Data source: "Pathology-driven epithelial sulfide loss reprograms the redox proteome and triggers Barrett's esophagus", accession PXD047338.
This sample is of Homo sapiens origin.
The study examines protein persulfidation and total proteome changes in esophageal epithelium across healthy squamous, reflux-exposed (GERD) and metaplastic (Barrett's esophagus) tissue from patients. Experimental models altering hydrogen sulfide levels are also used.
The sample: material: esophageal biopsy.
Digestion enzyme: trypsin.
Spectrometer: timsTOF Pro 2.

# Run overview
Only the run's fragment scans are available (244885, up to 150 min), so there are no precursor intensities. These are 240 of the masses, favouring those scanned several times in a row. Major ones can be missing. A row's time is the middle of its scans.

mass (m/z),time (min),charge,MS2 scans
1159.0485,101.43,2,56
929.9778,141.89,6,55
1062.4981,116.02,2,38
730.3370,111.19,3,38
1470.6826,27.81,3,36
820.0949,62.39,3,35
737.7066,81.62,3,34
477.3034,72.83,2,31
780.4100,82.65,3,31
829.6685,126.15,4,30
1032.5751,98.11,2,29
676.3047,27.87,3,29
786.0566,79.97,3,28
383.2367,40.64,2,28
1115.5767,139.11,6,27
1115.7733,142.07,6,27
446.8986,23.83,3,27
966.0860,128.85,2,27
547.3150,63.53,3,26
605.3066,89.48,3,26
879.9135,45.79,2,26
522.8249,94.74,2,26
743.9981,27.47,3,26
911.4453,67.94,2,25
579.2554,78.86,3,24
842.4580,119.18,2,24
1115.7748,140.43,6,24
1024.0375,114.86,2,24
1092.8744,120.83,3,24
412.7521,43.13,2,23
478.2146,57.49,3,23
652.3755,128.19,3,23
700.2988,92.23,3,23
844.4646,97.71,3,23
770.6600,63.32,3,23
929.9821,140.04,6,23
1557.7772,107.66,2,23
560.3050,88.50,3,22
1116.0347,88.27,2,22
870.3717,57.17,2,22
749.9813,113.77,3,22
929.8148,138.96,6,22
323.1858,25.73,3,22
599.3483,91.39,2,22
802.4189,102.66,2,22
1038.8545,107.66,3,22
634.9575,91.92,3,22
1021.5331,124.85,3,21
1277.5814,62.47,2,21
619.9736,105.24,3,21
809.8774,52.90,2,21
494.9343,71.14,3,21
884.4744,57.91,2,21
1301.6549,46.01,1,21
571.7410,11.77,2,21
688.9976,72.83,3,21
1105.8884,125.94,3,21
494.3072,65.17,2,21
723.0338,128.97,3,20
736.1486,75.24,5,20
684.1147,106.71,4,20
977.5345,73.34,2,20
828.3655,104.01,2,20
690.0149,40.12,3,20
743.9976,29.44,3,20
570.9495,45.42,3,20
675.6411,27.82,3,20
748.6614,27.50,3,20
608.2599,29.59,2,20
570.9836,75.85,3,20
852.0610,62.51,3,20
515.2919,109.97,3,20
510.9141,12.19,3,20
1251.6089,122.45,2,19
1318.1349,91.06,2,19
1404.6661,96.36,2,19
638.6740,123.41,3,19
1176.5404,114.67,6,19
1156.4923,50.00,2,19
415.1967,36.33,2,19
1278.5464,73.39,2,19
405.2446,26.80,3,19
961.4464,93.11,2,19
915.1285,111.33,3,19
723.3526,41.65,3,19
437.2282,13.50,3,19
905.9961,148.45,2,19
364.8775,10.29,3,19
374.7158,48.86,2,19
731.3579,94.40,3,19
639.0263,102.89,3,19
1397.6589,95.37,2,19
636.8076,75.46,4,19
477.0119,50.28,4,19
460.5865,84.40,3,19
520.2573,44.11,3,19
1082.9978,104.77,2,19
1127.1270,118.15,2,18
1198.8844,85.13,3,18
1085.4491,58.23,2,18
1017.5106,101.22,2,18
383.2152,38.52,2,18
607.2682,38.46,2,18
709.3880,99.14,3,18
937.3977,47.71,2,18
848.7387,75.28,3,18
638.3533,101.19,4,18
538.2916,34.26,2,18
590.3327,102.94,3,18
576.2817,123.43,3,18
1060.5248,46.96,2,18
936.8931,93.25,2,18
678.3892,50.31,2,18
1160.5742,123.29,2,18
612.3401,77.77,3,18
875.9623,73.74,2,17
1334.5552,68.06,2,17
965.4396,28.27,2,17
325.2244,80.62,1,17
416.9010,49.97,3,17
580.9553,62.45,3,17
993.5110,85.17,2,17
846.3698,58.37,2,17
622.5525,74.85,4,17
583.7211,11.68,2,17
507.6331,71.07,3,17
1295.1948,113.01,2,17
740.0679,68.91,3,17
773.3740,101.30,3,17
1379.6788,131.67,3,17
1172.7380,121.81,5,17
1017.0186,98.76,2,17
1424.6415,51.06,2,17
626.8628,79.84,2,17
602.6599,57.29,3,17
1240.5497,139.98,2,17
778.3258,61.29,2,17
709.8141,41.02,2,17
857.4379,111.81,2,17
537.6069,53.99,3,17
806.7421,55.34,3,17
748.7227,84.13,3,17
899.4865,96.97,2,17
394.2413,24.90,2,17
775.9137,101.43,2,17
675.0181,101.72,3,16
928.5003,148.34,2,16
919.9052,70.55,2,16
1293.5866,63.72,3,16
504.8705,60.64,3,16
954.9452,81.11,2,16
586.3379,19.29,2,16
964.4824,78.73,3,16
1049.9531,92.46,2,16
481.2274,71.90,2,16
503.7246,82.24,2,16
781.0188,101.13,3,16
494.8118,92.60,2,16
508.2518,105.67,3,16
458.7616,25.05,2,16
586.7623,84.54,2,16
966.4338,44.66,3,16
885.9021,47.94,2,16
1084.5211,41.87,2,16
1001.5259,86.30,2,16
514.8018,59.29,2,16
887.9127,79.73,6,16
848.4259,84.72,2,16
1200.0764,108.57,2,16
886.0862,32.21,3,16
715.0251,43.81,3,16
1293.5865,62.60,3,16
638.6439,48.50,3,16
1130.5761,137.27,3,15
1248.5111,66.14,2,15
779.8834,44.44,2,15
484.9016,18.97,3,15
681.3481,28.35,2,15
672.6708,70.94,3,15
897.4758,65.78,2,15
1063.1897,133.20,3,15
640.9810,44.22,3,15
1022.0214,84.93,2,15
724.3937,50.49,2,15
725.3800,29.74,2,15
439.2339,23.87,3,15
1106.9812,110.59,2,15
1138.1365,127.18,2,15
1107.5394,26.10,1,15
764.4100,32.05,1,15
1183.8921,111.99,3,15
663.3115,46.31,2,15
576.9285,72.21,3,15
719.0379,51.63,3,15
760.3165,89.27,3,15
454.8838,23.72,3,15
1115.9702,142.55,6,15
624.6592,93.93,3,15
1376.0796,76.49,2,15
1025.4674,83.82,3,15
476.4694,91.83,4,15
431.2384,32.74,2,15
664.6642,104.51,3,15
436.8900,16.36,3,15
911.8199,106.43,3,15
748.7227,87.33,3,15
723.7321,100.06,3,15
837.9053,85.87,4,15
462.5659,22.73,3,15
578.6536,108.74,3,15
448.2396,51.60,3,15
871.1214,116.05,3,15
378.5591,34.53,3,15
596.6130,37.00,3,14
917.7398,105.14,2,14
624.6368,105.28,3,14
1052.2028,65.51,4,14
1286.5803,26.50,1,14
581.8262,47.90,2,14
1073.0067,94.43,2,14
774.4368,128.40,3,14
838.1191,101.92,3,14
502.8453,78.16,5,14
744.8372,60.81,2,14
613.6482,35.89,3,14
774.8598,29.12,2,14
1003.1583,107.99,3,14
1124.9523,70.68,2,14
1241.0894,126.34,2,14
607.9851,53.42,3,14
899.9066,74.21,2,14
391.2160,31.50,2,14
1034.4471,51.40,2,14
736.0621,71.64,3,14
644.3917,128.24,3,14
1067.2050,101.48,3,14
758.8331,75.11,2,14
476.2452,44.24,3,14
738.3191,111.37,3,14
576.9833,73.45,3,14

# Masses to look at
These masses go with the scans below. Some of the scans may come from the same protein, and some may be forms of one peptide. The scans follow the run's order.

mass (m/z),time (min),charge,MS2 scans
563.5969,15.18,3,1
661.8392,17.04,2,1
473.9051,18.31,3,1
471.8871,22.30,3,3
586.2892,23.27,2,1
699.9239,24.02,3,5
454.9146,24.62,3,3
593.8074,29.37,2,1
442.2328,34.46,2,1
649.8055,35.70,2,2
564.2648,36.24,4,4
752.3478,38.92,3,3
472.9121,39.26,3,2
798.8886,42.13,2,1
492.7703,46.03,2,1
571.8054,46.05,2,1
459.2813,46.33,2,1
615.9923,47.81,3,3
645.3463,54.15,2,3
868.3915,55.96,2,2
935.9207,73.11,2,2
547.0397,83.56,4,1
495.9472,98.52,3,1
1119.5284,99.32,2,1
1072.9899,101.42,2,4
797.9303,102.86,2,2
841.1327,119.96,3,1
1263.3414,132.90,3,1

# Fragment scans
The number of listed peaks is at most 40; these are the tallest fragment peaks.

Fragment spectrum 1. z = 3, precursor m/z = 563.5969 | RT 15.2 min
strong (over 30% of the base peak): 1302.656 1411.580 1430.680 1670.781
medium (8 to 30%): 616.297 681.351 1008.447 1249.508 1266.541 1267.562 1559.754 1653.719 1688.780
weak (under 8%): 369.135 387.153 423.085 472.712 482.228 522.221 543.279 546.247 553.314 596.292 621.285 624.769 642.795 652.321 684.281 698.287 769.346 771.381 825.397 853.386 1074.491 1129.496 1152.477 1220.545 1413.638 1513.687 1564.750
Peptide candidates: {"EEQAQREHEEYLK": "confident, 99%"}
What each peak is:
369.135	b3-H2O
387.153	b3
543.279	y8-H2O^2
616.297	y9^2
624.769	b10-H2O^2
681.351	y5
771.381	y12-H2O^2
853.386	b7-H2O
1008.447	b8
1249.508	b10-NH3
1266.541	b10
1302.656	y10
1411.580	b11-H2O
1430.680	y11
1559.754	y12

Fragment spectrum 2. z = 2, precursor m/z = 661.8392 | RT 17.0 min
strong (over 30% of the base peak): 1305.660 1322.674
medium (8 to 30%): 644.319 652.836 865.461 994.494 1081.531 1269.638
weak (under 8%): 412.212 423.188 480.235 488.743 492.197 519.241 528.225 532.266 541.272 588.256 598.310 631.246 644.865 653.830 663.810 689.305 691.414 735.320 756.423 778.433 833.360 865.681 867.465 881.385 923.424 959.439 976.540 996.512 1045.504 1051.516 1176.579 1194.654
Peptide candidates: {"QLSESSTKDSLK": "fairly confident, 90%"}
What each peak is:
488.743	y9-H2O^2
528.225	b5-NH3
532.266	y10-H2O^2
541.272	y10^2
652.836	prec-H2O^2
778.433	y7
865.461	y8
959.439	b9-NH3
994.494	y9
1081.531	y10
1176.579	b11
1322.674	prec

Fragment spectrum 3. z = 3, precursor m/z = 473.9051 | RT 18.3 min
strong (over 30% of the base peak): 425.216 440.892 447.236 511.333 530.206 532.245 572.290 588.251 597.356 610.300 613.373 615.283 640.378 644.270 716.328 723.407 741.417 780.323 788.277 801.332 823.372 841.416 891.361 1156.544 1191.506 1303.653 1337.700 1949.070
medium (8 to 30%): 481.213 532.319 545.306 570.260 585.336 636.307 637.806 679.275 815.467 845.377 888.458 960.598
Peptide candidates: {"RQILETM[+15.9949]QNDR": "fairly confident, 90%"}
What each peak is:
511.333	b4
532.245	y4
615.283	y5-CH4SO
640.378	b5
679.275	y5
716.328	y6-CH4SO
723.407	b6-H2O
741.417	b6
780.323	y6
845.377	y7-CH4SO
888.458	b7
891.361	y7-H2O

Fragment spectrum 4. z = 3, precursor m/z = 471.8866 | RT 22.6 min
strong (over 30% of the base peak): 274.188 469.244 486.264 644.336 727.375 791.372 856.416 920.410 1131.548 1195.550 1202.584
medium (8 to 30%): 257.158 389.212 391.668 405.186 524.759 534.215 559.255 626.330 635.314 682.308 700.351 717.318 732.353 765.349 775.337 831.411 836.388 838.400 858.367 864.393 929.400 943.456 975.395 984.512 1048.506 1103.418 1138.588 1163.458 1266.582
Peptide candidates: {"FAM[+15.9949]KEM[+15.9949]GTPDVR": "confident, 99%"}
What each peak is:
257.158	y2-NH3
274.188	y2
389.212	y3
469.244	y4-NH3
486.264	y4
524.759	y9^2
626.330	y6-H2O
644.336	y6
727.375	y7-CH4SO
791.372	y7
856.416	y8-CH4SO
864.393	b8-CH4SO
920.410	y8
984.512	y9-CH4SO
1048.506	y9
1131.548	y10-CH4SO
1195.550	y10
1202.584	y11-CH4SO
1266.582	y11

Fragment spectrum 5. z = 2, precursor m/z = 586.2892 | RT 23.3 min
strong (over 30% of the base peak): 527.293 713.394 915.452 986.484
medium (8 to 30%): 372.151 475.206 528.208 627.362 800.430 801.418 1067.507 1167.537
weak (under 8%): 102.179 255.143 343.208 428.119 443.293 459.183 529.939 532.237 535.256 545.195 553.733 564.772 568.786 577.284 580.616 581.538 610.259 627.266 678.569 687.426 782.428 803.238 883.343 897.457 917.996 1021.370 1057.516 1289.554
Peptide candidates: {"NAADSSVPSAPR": "confident, 99%"}
What each peak is:
255.143	y2-NH3
343.208	y3
372.151	b4
459.183	b5
527.293	y5
528.208	b6-H2O
577.284	prec-H2O^2
713.394	y7
800.430	y8
915.452	y9
986.484	y10

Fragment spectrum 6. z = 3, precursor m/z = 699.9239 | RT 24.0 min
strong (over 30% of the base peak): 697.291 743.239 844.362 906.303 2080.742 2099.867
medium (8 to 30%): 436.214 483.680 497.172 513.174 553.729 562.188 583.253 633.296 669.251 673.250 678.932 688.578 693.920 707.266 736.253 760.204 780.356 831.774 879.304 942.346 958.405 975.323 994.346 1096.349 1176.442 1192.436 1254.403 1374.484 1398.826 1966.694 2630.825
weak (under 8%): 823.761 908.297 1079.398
Peptide candidates: {"GGHM[+31.9898]DDGGYSMNFNM[+15.9949]SSSR": "doubtful, 20%", "GGHMDDGGYSM[+31.9898]NFNM[+15.9949]SSSR": "doubtful, 15%"}
The fragments leave the site open.
What each peak is under the best match:
436.214	y4
583.253	y5
633.296	y6-CH4SO
693.920	prec-H2O^3
697.291	y6
780.356	y7-CH4SO
831.774	b15^2
844.362	y7
958.405	y8
1254.403	b12
1966.694	y17-NH3

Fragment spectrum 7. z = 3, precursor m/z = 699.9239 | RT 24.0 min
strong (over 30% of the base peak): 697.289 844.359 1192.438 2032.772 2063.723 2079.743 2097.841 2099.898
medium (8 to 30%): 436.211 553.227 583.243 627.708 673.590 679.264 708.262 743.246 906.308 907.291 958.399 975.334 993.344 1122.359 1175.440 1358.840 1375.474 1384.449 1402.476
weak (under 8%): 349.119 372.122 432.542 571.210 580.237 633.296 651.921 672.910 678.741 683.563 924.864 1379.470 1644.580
Peptide candidates: {"GGHM[+15.9949]DDGGYSM[+31.9898]NFNMSSSR": "doubtful, 20%", "GGHM[+15.9949]DDGGYSMNFNM[+31.9898]SSSR": "doubtful, 20%"}
The fragments leave the site open.
What each peak is under the best match:
372.122	b8^2
436.211	y4
553.227	y9^2
743.246	b8
906.308	b9
975.334	b10-H2O
993.344	b10
1175.440	y10-NH3
1644.580	b15-H2O

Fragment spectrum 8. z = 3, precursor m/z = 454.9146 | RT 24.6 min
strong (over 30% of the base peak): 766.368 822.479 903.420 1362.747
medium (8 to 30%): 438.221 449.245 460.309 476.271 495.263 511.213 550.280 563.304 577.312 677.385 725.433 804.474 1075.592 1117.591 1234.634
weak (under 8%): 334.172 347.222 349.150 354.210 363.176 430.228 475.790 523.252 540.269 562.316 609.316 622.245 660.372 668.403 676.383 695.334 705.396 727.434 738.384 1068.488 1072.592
Peptide candidates: {"ED[-18.0106]SVKPGAHLTVK": "doubtful, 35%", "EDS[-18.0106]VKPGAHLTVK": "doubtful, 25%", "E[-18.0106]DSVKPGAHLTVK": "doubtful, 25%"}
The fragments leave the site open.
What each peak is under the best match:
347.222	y3
354.210	y7-H2O^2
363.176	internal PGAH
449.245	prec-NH3^3
460.309	y4
475.790	y9^2
523.252	b5-H2O
550.280	b11-H2O^2
668.403	y6
695.334	b7
725.433	y7
766.368	b8
804.474	y8-H2O
822.479	y8
903.420	b9

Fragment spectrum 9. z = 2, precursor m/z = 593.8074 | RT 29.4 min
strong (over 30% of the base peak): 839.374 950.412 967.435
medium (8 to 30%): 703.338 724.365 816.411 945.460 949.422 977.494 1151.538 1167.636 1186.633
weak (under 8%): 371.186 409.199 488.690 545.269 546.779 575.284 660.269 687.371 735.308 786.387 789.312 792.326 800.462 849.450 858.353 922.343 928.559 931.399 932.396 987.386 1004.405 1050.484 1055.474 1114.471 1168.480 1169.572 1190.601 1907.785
Peptide candidates: {"LQELQEEAAR": "fairly confident, 90%"}
What each peak is:
371.186	b3
575.284	y5
703.338	y6
724.365	b6-NH3
816.411	y7
945.460	y8

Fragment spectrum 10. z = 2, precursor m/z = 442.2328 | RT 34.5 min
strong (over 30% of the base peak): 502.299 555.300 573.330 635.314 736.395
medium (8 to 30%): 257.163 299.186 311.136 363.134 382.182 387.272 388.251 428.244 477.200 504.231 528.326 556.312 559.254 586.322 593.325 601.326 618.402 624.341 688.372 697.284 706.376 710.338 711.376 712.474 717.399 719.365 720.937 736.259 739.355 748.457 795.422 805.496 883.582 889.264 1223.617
Peptide candidates: {"FYANLQK": "confident, 98%"}
What each peak is:
311.136	b2
382.182	b3
388.251	y3
502.299	y4
556.312	y5-NH3
573.330	y5
719.365	y6-NH3
736.395	y6

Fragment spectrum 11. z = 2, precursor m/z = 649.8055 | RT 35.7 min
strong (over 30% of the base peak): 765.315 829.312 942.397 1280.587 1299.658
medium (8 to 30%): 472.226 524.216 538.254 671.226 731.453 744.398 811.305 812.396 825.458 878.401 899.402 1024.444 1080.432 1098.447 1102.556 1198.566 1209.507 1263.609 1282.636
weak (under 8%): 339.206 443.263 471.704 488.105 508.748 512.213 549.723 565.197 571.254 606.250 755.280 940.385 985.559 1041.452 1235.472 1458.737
Peptide candidates: {"VASVLGTM[+15.9949]EM[+31.9898]GR": "tentative, 40%"}
What each peak is:
339.206	b4-H2O
471.704	y8^2
524.216	y4
755.280	y6-NH3
765.315	y7-CH4SO
811.305	y7-H2O
829.312	y7
878.401	y8-CH4SO
942.397	y8
1024.444	y9-NH3
1041.452	y9

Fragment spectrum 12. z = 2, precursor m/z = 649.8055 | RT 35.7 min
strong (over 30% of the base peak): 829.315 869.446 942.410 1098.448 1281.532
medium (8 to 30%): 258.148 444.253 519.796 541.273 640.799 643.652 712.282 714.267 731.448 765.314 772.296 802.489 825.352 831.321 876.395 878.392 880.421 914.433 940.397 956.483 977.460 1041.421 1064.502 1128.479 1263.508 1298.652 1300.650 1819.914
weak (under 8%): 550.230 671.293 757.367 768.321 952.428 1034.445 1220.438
Peptide candidates: {"VASVLGTM[+31.9898]EM[+15.9949]GR": "tentative, 40%"}
What each peak is:
258.148	b3
640.799	prec-H2O^2
765.314	y7-CH4SO
772.296	y6
829.315	y7
942.410	y8
1064.502	y10-CH4SO

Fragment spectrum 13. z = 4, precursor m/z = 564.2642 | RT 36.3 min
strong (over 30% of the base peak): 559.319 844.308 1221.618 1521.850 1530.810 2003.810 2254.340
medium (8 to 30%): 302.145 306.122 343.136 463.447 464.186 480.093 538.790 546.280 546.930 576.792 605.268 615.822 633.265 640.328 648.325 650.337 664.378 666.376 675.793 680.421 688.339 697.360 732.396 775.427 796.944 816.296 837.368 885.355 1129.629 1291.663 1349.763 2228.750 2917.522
Peptide candidates: {"LGEM[+15.9949]WNNTAADDKQPYEKK": "tentative, 60%"}
What each peak is:
633.265	b5
664.378	y5
688.339	y12-H2O^2
697.360	y12^2
1221.618	y10

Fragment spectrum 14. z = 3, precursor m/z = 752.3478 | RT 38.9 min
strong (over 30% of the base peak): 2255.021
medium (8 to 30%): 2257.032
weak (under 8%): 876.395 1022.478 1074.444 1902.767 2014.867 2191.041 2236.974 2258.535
Peptide candidates: {"KLGEM[+15.9949]WN[+0.9840]NTAADDKQPYEK": "doubtful, 35%", "KLGEMW[+15.9949]N[+0.9840]NTAADDKQPYEK": "doubtful, 20%"}
The fragments leave the site open.
What each peak is under the best match:
876.395	b7
1022.478	y8
1074.444	b9-NH3
2255.021	prec

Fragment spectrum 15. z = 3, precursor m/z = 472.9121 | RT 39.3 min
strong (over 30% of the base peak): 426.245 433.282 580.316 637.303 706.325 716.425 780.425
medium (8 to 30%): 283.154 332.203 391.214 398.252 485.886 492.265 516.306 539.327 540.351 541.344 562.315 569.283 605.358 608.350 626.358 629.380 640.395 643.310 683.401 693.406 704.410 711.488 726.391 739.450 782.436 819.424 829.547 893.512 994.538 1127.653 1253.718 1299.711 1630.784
Peptide candidates: {"RSS[+79.9663]LLSLM[+15.9949]TGKK": "tentative, 55%", "RS[+79.9663]SLLSLM[+15.9949]TGKK": "doubtful, 30%"}
The fragments leave the site open.
What each peak is under the best match:
426.245	b4-H3PO4
433.282	y4
539.327	b5-H3PO4
580.316	y5
626.358	b6-H3PO4
637.303	b5
693.406	y6
706.325	b6-H2O
739.450	b7-H3PO4
780.425	y7
819.424	b7-H2O
893.512	y8

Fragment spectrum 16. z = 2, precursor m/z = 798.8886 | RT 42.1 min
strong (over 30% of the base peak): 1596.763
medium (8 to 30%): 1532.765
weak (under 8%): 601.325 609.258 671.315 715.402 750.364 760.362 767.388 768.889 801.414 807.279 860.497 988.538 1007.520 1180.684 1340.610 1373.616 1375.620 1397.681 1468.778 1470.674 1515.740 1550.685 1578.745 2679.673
Peptide candidates: {"KM[+15.9949]M[+15.9949]ADEALGSGLVSR": "tentative, 60%"}
What each peak is:
601.325	y6-NH3
988.538	y10
1596.763	prec

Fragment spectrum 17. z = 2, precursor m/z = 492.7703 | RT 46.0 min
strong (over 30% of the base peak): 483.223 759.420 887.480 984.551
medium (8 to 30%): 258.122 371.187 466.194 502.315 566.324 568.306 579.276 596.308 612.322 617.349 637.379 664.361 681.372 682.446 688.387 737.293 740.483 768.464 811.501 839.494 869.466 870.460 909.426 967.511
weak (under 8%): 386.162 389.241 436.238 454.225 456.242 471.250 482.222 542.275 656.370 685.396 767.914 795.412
Peptide candidates: {"PQAADLLEK": "confident, 99%"}
What each peak is:
389.241	y3
466.194	b5-NH3
483.223	b5
502.315	y4
568.306	a6
579.276	b6-NH3
596.308	b6
617.349	y5
688.387	y6
759.420	y7
869.466	y8-H2O
870.460	y8-NH3
887.480	y8

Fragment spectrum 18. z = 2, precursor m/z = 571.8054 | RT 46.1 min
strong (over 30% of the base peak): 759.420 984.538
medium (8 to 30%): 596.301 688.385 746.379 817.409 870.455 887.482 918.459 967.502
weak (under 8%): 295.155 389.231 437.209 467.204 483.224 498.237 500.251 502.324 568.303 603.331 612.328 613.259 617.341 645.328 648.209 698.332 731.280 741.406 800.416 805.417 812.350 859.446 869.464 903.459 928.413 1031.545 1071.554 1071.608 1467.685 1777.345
Compared with scan 17, the neutral mass is about 158.07 Da heavier. Recurring here: that scan's y4, y5, y6, y7 and y8.
Peptide candidates: {"ASPQAADLLEK": "confident, 99%"}
What each peak is:
437.209	b5-H2O
502.324	y4
596.301	internal PQAADL
617.341	y5
688.385	y6
741.406	y7-H2O
759.420	y7
869.464	y8-H2O
870.455	y8-NH3
887.482	y8
967.502	y9-NH3
984.538	y9
1071.554	y10

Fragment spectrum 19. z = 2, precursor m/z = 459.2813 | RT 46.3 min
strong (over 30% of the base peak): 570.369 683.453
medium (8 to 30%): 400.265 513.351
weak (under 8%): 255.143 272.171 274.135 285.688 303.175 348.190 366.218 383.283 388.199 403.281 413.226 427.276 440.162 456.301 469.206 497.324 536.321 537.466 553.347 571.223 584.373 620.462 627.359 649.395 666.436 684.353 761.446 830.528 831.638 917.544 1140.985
Peptide candidates: {"SFLGLKPR": "confident, 99%"}
What each peak is:
255.143	y2-NH3
272.171	y2
285.688	y5^2
348.190	b3
400.265	y3
513.351	y4
553.347	y5-NH3
570.369	y5
683.453	y6
830.528	y7

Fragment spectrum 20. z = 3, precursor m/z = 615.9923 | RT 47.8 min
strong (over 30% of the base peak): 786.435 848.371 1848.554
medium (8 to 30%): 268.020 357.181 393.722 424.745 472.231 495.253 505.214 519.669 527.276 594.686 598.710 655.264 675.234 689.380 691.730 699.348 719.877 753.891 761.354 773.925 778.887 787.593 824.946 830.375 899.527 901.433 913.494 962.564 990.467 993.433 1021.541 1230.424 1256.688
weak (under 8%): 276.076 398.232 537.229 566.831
Peptide candidates: {"TPLSQSM[+15.9949]SVLPTSKPEK": "fairly confident, 90%"}
What each peak is:
393.722	y7^2
527.276	b5
689.380	y6
761.354	b7
786.435	y7
830.375	b8-H2O
848.371	b8
899.527	y8

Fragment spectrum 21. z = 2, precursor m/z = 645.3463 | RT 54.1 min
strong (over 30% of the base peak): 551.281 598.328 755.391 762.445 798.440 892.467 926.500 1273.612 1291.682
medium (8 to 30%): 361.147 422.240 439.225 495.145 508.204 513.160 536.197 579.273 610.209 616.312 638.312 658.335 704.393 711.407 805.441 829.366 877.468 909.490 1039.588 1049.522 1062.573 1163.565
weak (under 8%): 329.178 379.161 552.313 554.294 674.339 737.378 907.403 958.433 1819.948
Peptide candidates: {"SYIQSLPQTPR": "confident, 99%"}
What each peak is:
329.178	internal IQS
551.281	a5
579.273	b5
598.328	y5
674.339	b6-H2O
711.407	y6
798.440	y7
926.500	y8
1039.588	y9
Likely co-fragmented peptide: ADGYEPPVQESV (2+, m/z 645.80): b5 536.197, y6 658.335, y7 755.391, b8 829.366

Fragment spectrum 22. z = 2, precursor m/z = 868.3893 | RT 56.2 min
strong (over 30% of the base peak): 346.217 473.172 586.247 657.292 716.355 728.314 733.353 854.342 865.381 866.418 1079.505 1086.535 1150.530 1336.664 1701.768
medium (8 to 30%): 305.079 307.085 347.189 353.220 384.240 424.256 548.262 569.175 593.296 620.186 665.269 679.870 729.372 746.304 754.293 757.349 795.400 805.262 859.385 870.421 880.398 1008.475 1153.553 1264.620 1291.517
Peptide candidates: {"[+42.0106]-M[+15.9949]DPALAAQM[+15.9949]SEAVAEK": "fairly confident, 90%"}
What each peak is:
305.079	b2
347.189	y3
473.172	b4
586.247	b5
657.292	b6
716.355	y14^2
728.314	b7
733.353	y7
859.385	prec-H2O^2
880.398	y8
1008.475	y9
1079.505	y10
1086.535	y11-CH4SO
1150.530	y11

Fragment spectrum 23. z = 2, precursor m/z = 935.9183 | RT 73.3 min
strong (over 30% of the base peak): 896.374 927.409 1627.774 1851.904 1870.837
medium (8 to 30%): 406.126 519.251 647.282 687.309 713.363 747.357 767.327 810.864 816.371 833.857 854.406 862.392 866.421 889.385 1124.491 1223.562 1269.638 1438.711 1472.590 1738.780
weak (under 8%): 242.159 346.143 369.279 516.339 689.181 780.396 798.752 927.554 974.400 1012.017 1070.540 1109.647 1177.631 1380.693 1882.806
Peptide candidates: {"IEFEEVDITM[+15.9949]SEEQR": "fairly confident, 90%"}
What each peak is:
519.251	b4
747.357	b6
862.392	b7
896.374	y7
927.409	prec-NH3^2
1124.491	y9
1223.562	b10
1870.837	prec

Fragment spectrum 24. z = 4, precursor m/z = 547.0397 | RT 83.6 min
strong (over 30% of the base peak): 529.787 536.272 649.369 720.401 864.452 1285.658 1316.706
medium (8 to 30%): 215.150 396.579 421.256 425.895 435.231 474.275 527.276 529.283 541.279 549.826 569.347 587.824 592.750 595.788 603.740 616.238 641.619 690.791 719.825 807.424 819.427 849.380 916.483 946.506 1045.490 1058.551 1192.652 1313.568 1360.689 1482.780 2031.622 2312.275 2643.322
Peptide candidates: {"KM[+15.9949]KPLDGSALYTGSALDFVR": "fairly confident, 90%"}
What each peak is:
421.256	y3
529.283	b10^2
536.272	y4
649.369	y5
720.401	y6
807.424	y7
864.452	y8
946.506	y18-H2O^2
1360.689	b13-H2O

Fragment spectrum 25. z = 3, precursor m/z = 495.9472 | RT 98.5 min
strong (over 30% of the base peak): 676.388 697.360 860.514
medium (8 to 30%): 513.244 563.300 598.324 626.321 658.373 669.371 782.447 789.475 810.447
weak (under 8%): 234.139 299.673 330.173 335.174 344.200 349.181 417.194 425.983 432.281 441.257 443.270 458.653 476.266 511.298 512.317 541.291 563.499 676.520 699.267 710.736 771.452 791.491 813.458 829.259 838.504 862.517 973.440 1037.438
Peptide candidates: {"SGRDPLAILSEISK": "fairly confident, 90%"}
What each peak is:
349.181	b7^2
417.194	internal SEIS
476.266	y4
513.244	b5
563.300	y5
626.321	b6
658.373	y6-H2O
669.371	a7
676.388	y6
697.360	b7
771.452	y7-H2O
782.447	a8
789.475	y7
810.447	b8
860.514	y8

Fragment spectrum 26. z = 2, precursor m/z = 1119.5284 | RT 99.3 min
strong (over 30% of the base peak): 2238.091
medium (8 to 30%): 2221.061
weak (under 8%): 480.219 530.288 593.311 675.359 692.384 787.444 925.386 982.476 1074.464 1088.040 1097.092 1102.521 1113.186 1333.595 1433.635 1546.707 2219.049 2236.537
Peptide candidates: {"QFGFIVLTTSAGIM[+15.9949]DHEEAR": "tentative, 60%"}
What each peak is:
480.219	b4
593.311	b5
675.359	b6-NH3
692.384	b6
787.444	b7-H2O
1433.635	y13
1546.707	y14
2238.091	prec

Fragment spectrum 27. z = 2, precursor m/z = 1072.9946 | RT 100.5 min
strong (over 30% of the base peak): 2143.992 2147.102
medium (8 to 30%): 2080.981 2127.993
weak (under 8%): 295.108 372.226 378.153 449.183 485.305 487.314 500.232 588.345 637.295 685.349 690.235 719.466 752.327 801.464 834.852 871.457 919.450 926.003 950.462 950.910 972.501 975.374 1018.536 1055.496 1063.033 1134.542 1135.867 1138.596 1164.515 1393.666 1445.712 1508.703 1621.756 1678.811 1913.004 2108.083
Peptide candidates: {"M[+15.9949]FTAGIDLM[+31.9898]DMASDILQPK": "doubtful, 20%", "M[+15.9949]FTAGIDLMDM[+31.9898]ASDILQPK": "doubtful, 15%"}
The fragments leave the site open.
What each peak is under the best match:
295.108	b2
372.226	y3
378.153	b3-H2O
449.183	b4-H2O
485.305	y4
637.295	b6
752.327	b7
1393.666	y12
1508.703	y13
1621.756	y14
1678.811	y15

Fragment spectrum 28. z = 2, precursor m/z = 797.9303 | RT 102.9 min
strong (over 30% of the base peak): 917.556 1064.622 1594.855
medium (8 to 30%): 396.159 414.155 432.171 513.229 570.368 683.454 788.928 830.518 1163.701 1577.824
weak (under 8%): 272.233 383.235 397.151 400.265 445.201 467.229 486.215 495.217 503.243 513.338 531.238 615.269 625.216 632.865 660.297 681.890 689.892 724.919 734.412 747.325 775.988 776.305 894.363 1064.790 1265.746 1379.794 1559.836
Relative to scan 19, this peptide measures about 677.30 Da heavier. The peaks in common include that scan's y3, y5, y6 and y7.
Peptide candidates: {"ESNTVFSFLGLKPR": "confident, 99%"}
What each peak is:
383.235	y3-NH3
400.265	y3
432.171	b4
503.243	a5
513.229	b5-H2O
531.238	b5
570.368	y5
632.865	y11^2
660.297	b6-H2O
683.454	y6
689.892	y12^2
747.325	b7-H2O
788.928	prec-H2O^2
830.518	y7
917.556	y8
1064.622	y9
1594.855	prec

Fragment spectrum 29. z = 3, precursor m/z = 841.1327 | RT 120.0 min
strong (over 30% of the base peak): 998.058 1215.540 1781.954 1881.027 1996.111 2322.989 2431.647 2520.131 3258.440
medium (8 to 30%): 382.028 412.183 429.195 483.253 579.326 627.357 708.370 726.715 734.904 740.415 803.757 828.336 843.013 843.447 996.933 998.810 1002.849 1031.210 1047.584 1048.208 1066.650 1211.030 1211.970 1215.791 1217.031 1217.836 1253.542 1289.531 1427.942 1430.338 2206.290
Peptide candidates: {"SGGNLVLVGLGSEM[+15.9949]TTVPLLHAAIR": "tentative, 60%"}
What each peak is:
412.183	b5-NH3
1781.954	y17
1881.027	y18
2206.290	y21

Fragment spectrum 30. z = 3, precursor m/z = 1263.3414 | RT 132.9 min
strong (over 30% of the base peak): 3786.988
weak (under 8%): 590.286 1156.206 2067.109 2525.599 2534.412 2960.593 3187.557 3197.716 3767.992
Peptide candidates: {"NSFGLAPAAPLQVHAPLSPNQTVEISLPLSTVGSVM[+15.9949]K via the M+1 peak": "tentative, 60%"}
What each peak is:
590.286	b6
3197.716	y31
3786.988	prec

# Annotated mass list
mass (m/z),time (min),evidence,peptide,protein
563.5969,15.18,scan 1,EEQAQREHEEYLK,DDRGK1
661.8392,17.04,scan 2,QLSESSTKDSLK,RAB11FIP1
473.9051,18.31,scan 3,RQILETM[+15.9949]QNDR,GOLGA2
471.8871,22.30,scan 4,FAM[+15.9949]KEM[+15.9949]GTPDVR,RPL31
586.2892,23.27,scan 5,NAADSSVPSAPR,SPINT2
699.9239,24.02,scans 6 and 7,GGHM[+31.9898]DDGGYSMNFNM[+15.9949]SSSR (only a guess),"RBMX (or a close relative), if the peptide is right"
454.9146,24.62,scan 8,ED[-18.0106]SVKPGAHLTVK (site uncertain),HNRNPA3
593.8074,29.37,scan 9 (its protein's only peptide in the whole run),LQELQEEAAR,GCC1 (rests on one peptide)
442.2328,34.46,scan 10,FYANLQK,STARD5
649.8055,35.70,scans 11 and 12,VASVLGTM[+31.9898]EM[+15.9949]GR (only a guess),"AKR7A2, if the peptide is right"
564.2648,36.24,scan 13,LGEM[+15.9949]WNNTAADDKQPYEKK (uncertain),"HMGB1, if the peptide is right"
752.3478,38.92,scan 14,KLGEM[+15.9949]WN[+0.9840]NTAADDKQPYEK (only a guess),"HMGB1, if the peptide is right"
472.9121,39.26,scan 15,RSS[+79.9663]LLSLM[+15.9949]TGKK (site uncertain),RAB11FIP1
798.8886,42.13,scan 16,KM[+15.9949]M[+15.9949]ADEALGSGLVSR (uncertain),"ECH1, if the peptide is right"
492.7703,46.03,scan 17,PQAADLLEK,MAPK13
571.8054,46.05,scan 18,ASPQAADLLEK,MAPK13
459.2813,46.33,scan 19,SFLGLKPR,SH3BGRL2
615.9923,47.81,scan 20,TPLSQSM[+15.9949]SVLPTSKPEK,RAB11FIP1
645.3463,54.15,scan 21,SYIQSLPQTPR,MAPK13
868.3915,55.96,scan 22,[+42.0106]-M[+15.9949]DPALAAQM[+15.9949]SEAVAEK,STARD5
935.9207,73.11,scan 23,IEFEEVDITM[+15.9949]SEEQR,SH3BGRL2
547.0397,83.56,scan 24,KM[+15.9949]KPLDGSALYTGSALDFVR,COL6A3
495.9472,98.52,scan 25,SGRDPLAILSEISK,TRIP10
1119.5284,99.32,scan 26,QFGFIVLTTSAGIM[+15.9949]DHEEAR (uncertain),"RPS15A, if the peptide is right"
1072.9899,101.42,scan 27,M[+15.9949]FTAGIDLM[+31.9898]DMASDILQPK (only a guess),"ECH1, if the peptide is right"
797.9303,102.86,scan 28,ESNTVFSFLGLKPR,SH3BGRL2
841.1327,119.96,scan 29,SGGNLVLVGLGSEM[+15.9949]TTVPLLHAAIR (uncertain),"SORD, if the peptide is right"
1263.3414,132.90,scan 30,NSFGLAPAAPLQVHAPLSPNQTVEISLPLSTVGSVM[+15.9949]K via the M+1 peak (uncertain),"AP1B1, if the peptide is right"

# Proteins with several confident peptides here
- Scans 2, 15 and 20: 3 peptides of Rab11 family-interacting protein 1 (RAB11FIP1, Q6WKZ4). These scans cover residues 229-245, 380-391 and 433-444 of its 1283 residues.
- Scans 10 and 22: 2 peptides of StAR-related lipid transfer protein 5 (STARD5, Q9NSY2). These scans cover residues 1-16 and 200-206 of its 213 residues.
- Scans 17, 18 and 21: 3 peptides of Mitogen-activated protein kinase 13 (MAPK13, O15264). These scans cover residues 257-267 and 277-287 of its 365 residues.
- Scans 19, 23 and 28: 3 peptides of SH3 domain-binding glutamic acid-rich-like protein 2 (SH3BGRL2, Q9UJC5). These scans cover residues 32-46 and 87-100 of its 107 residues.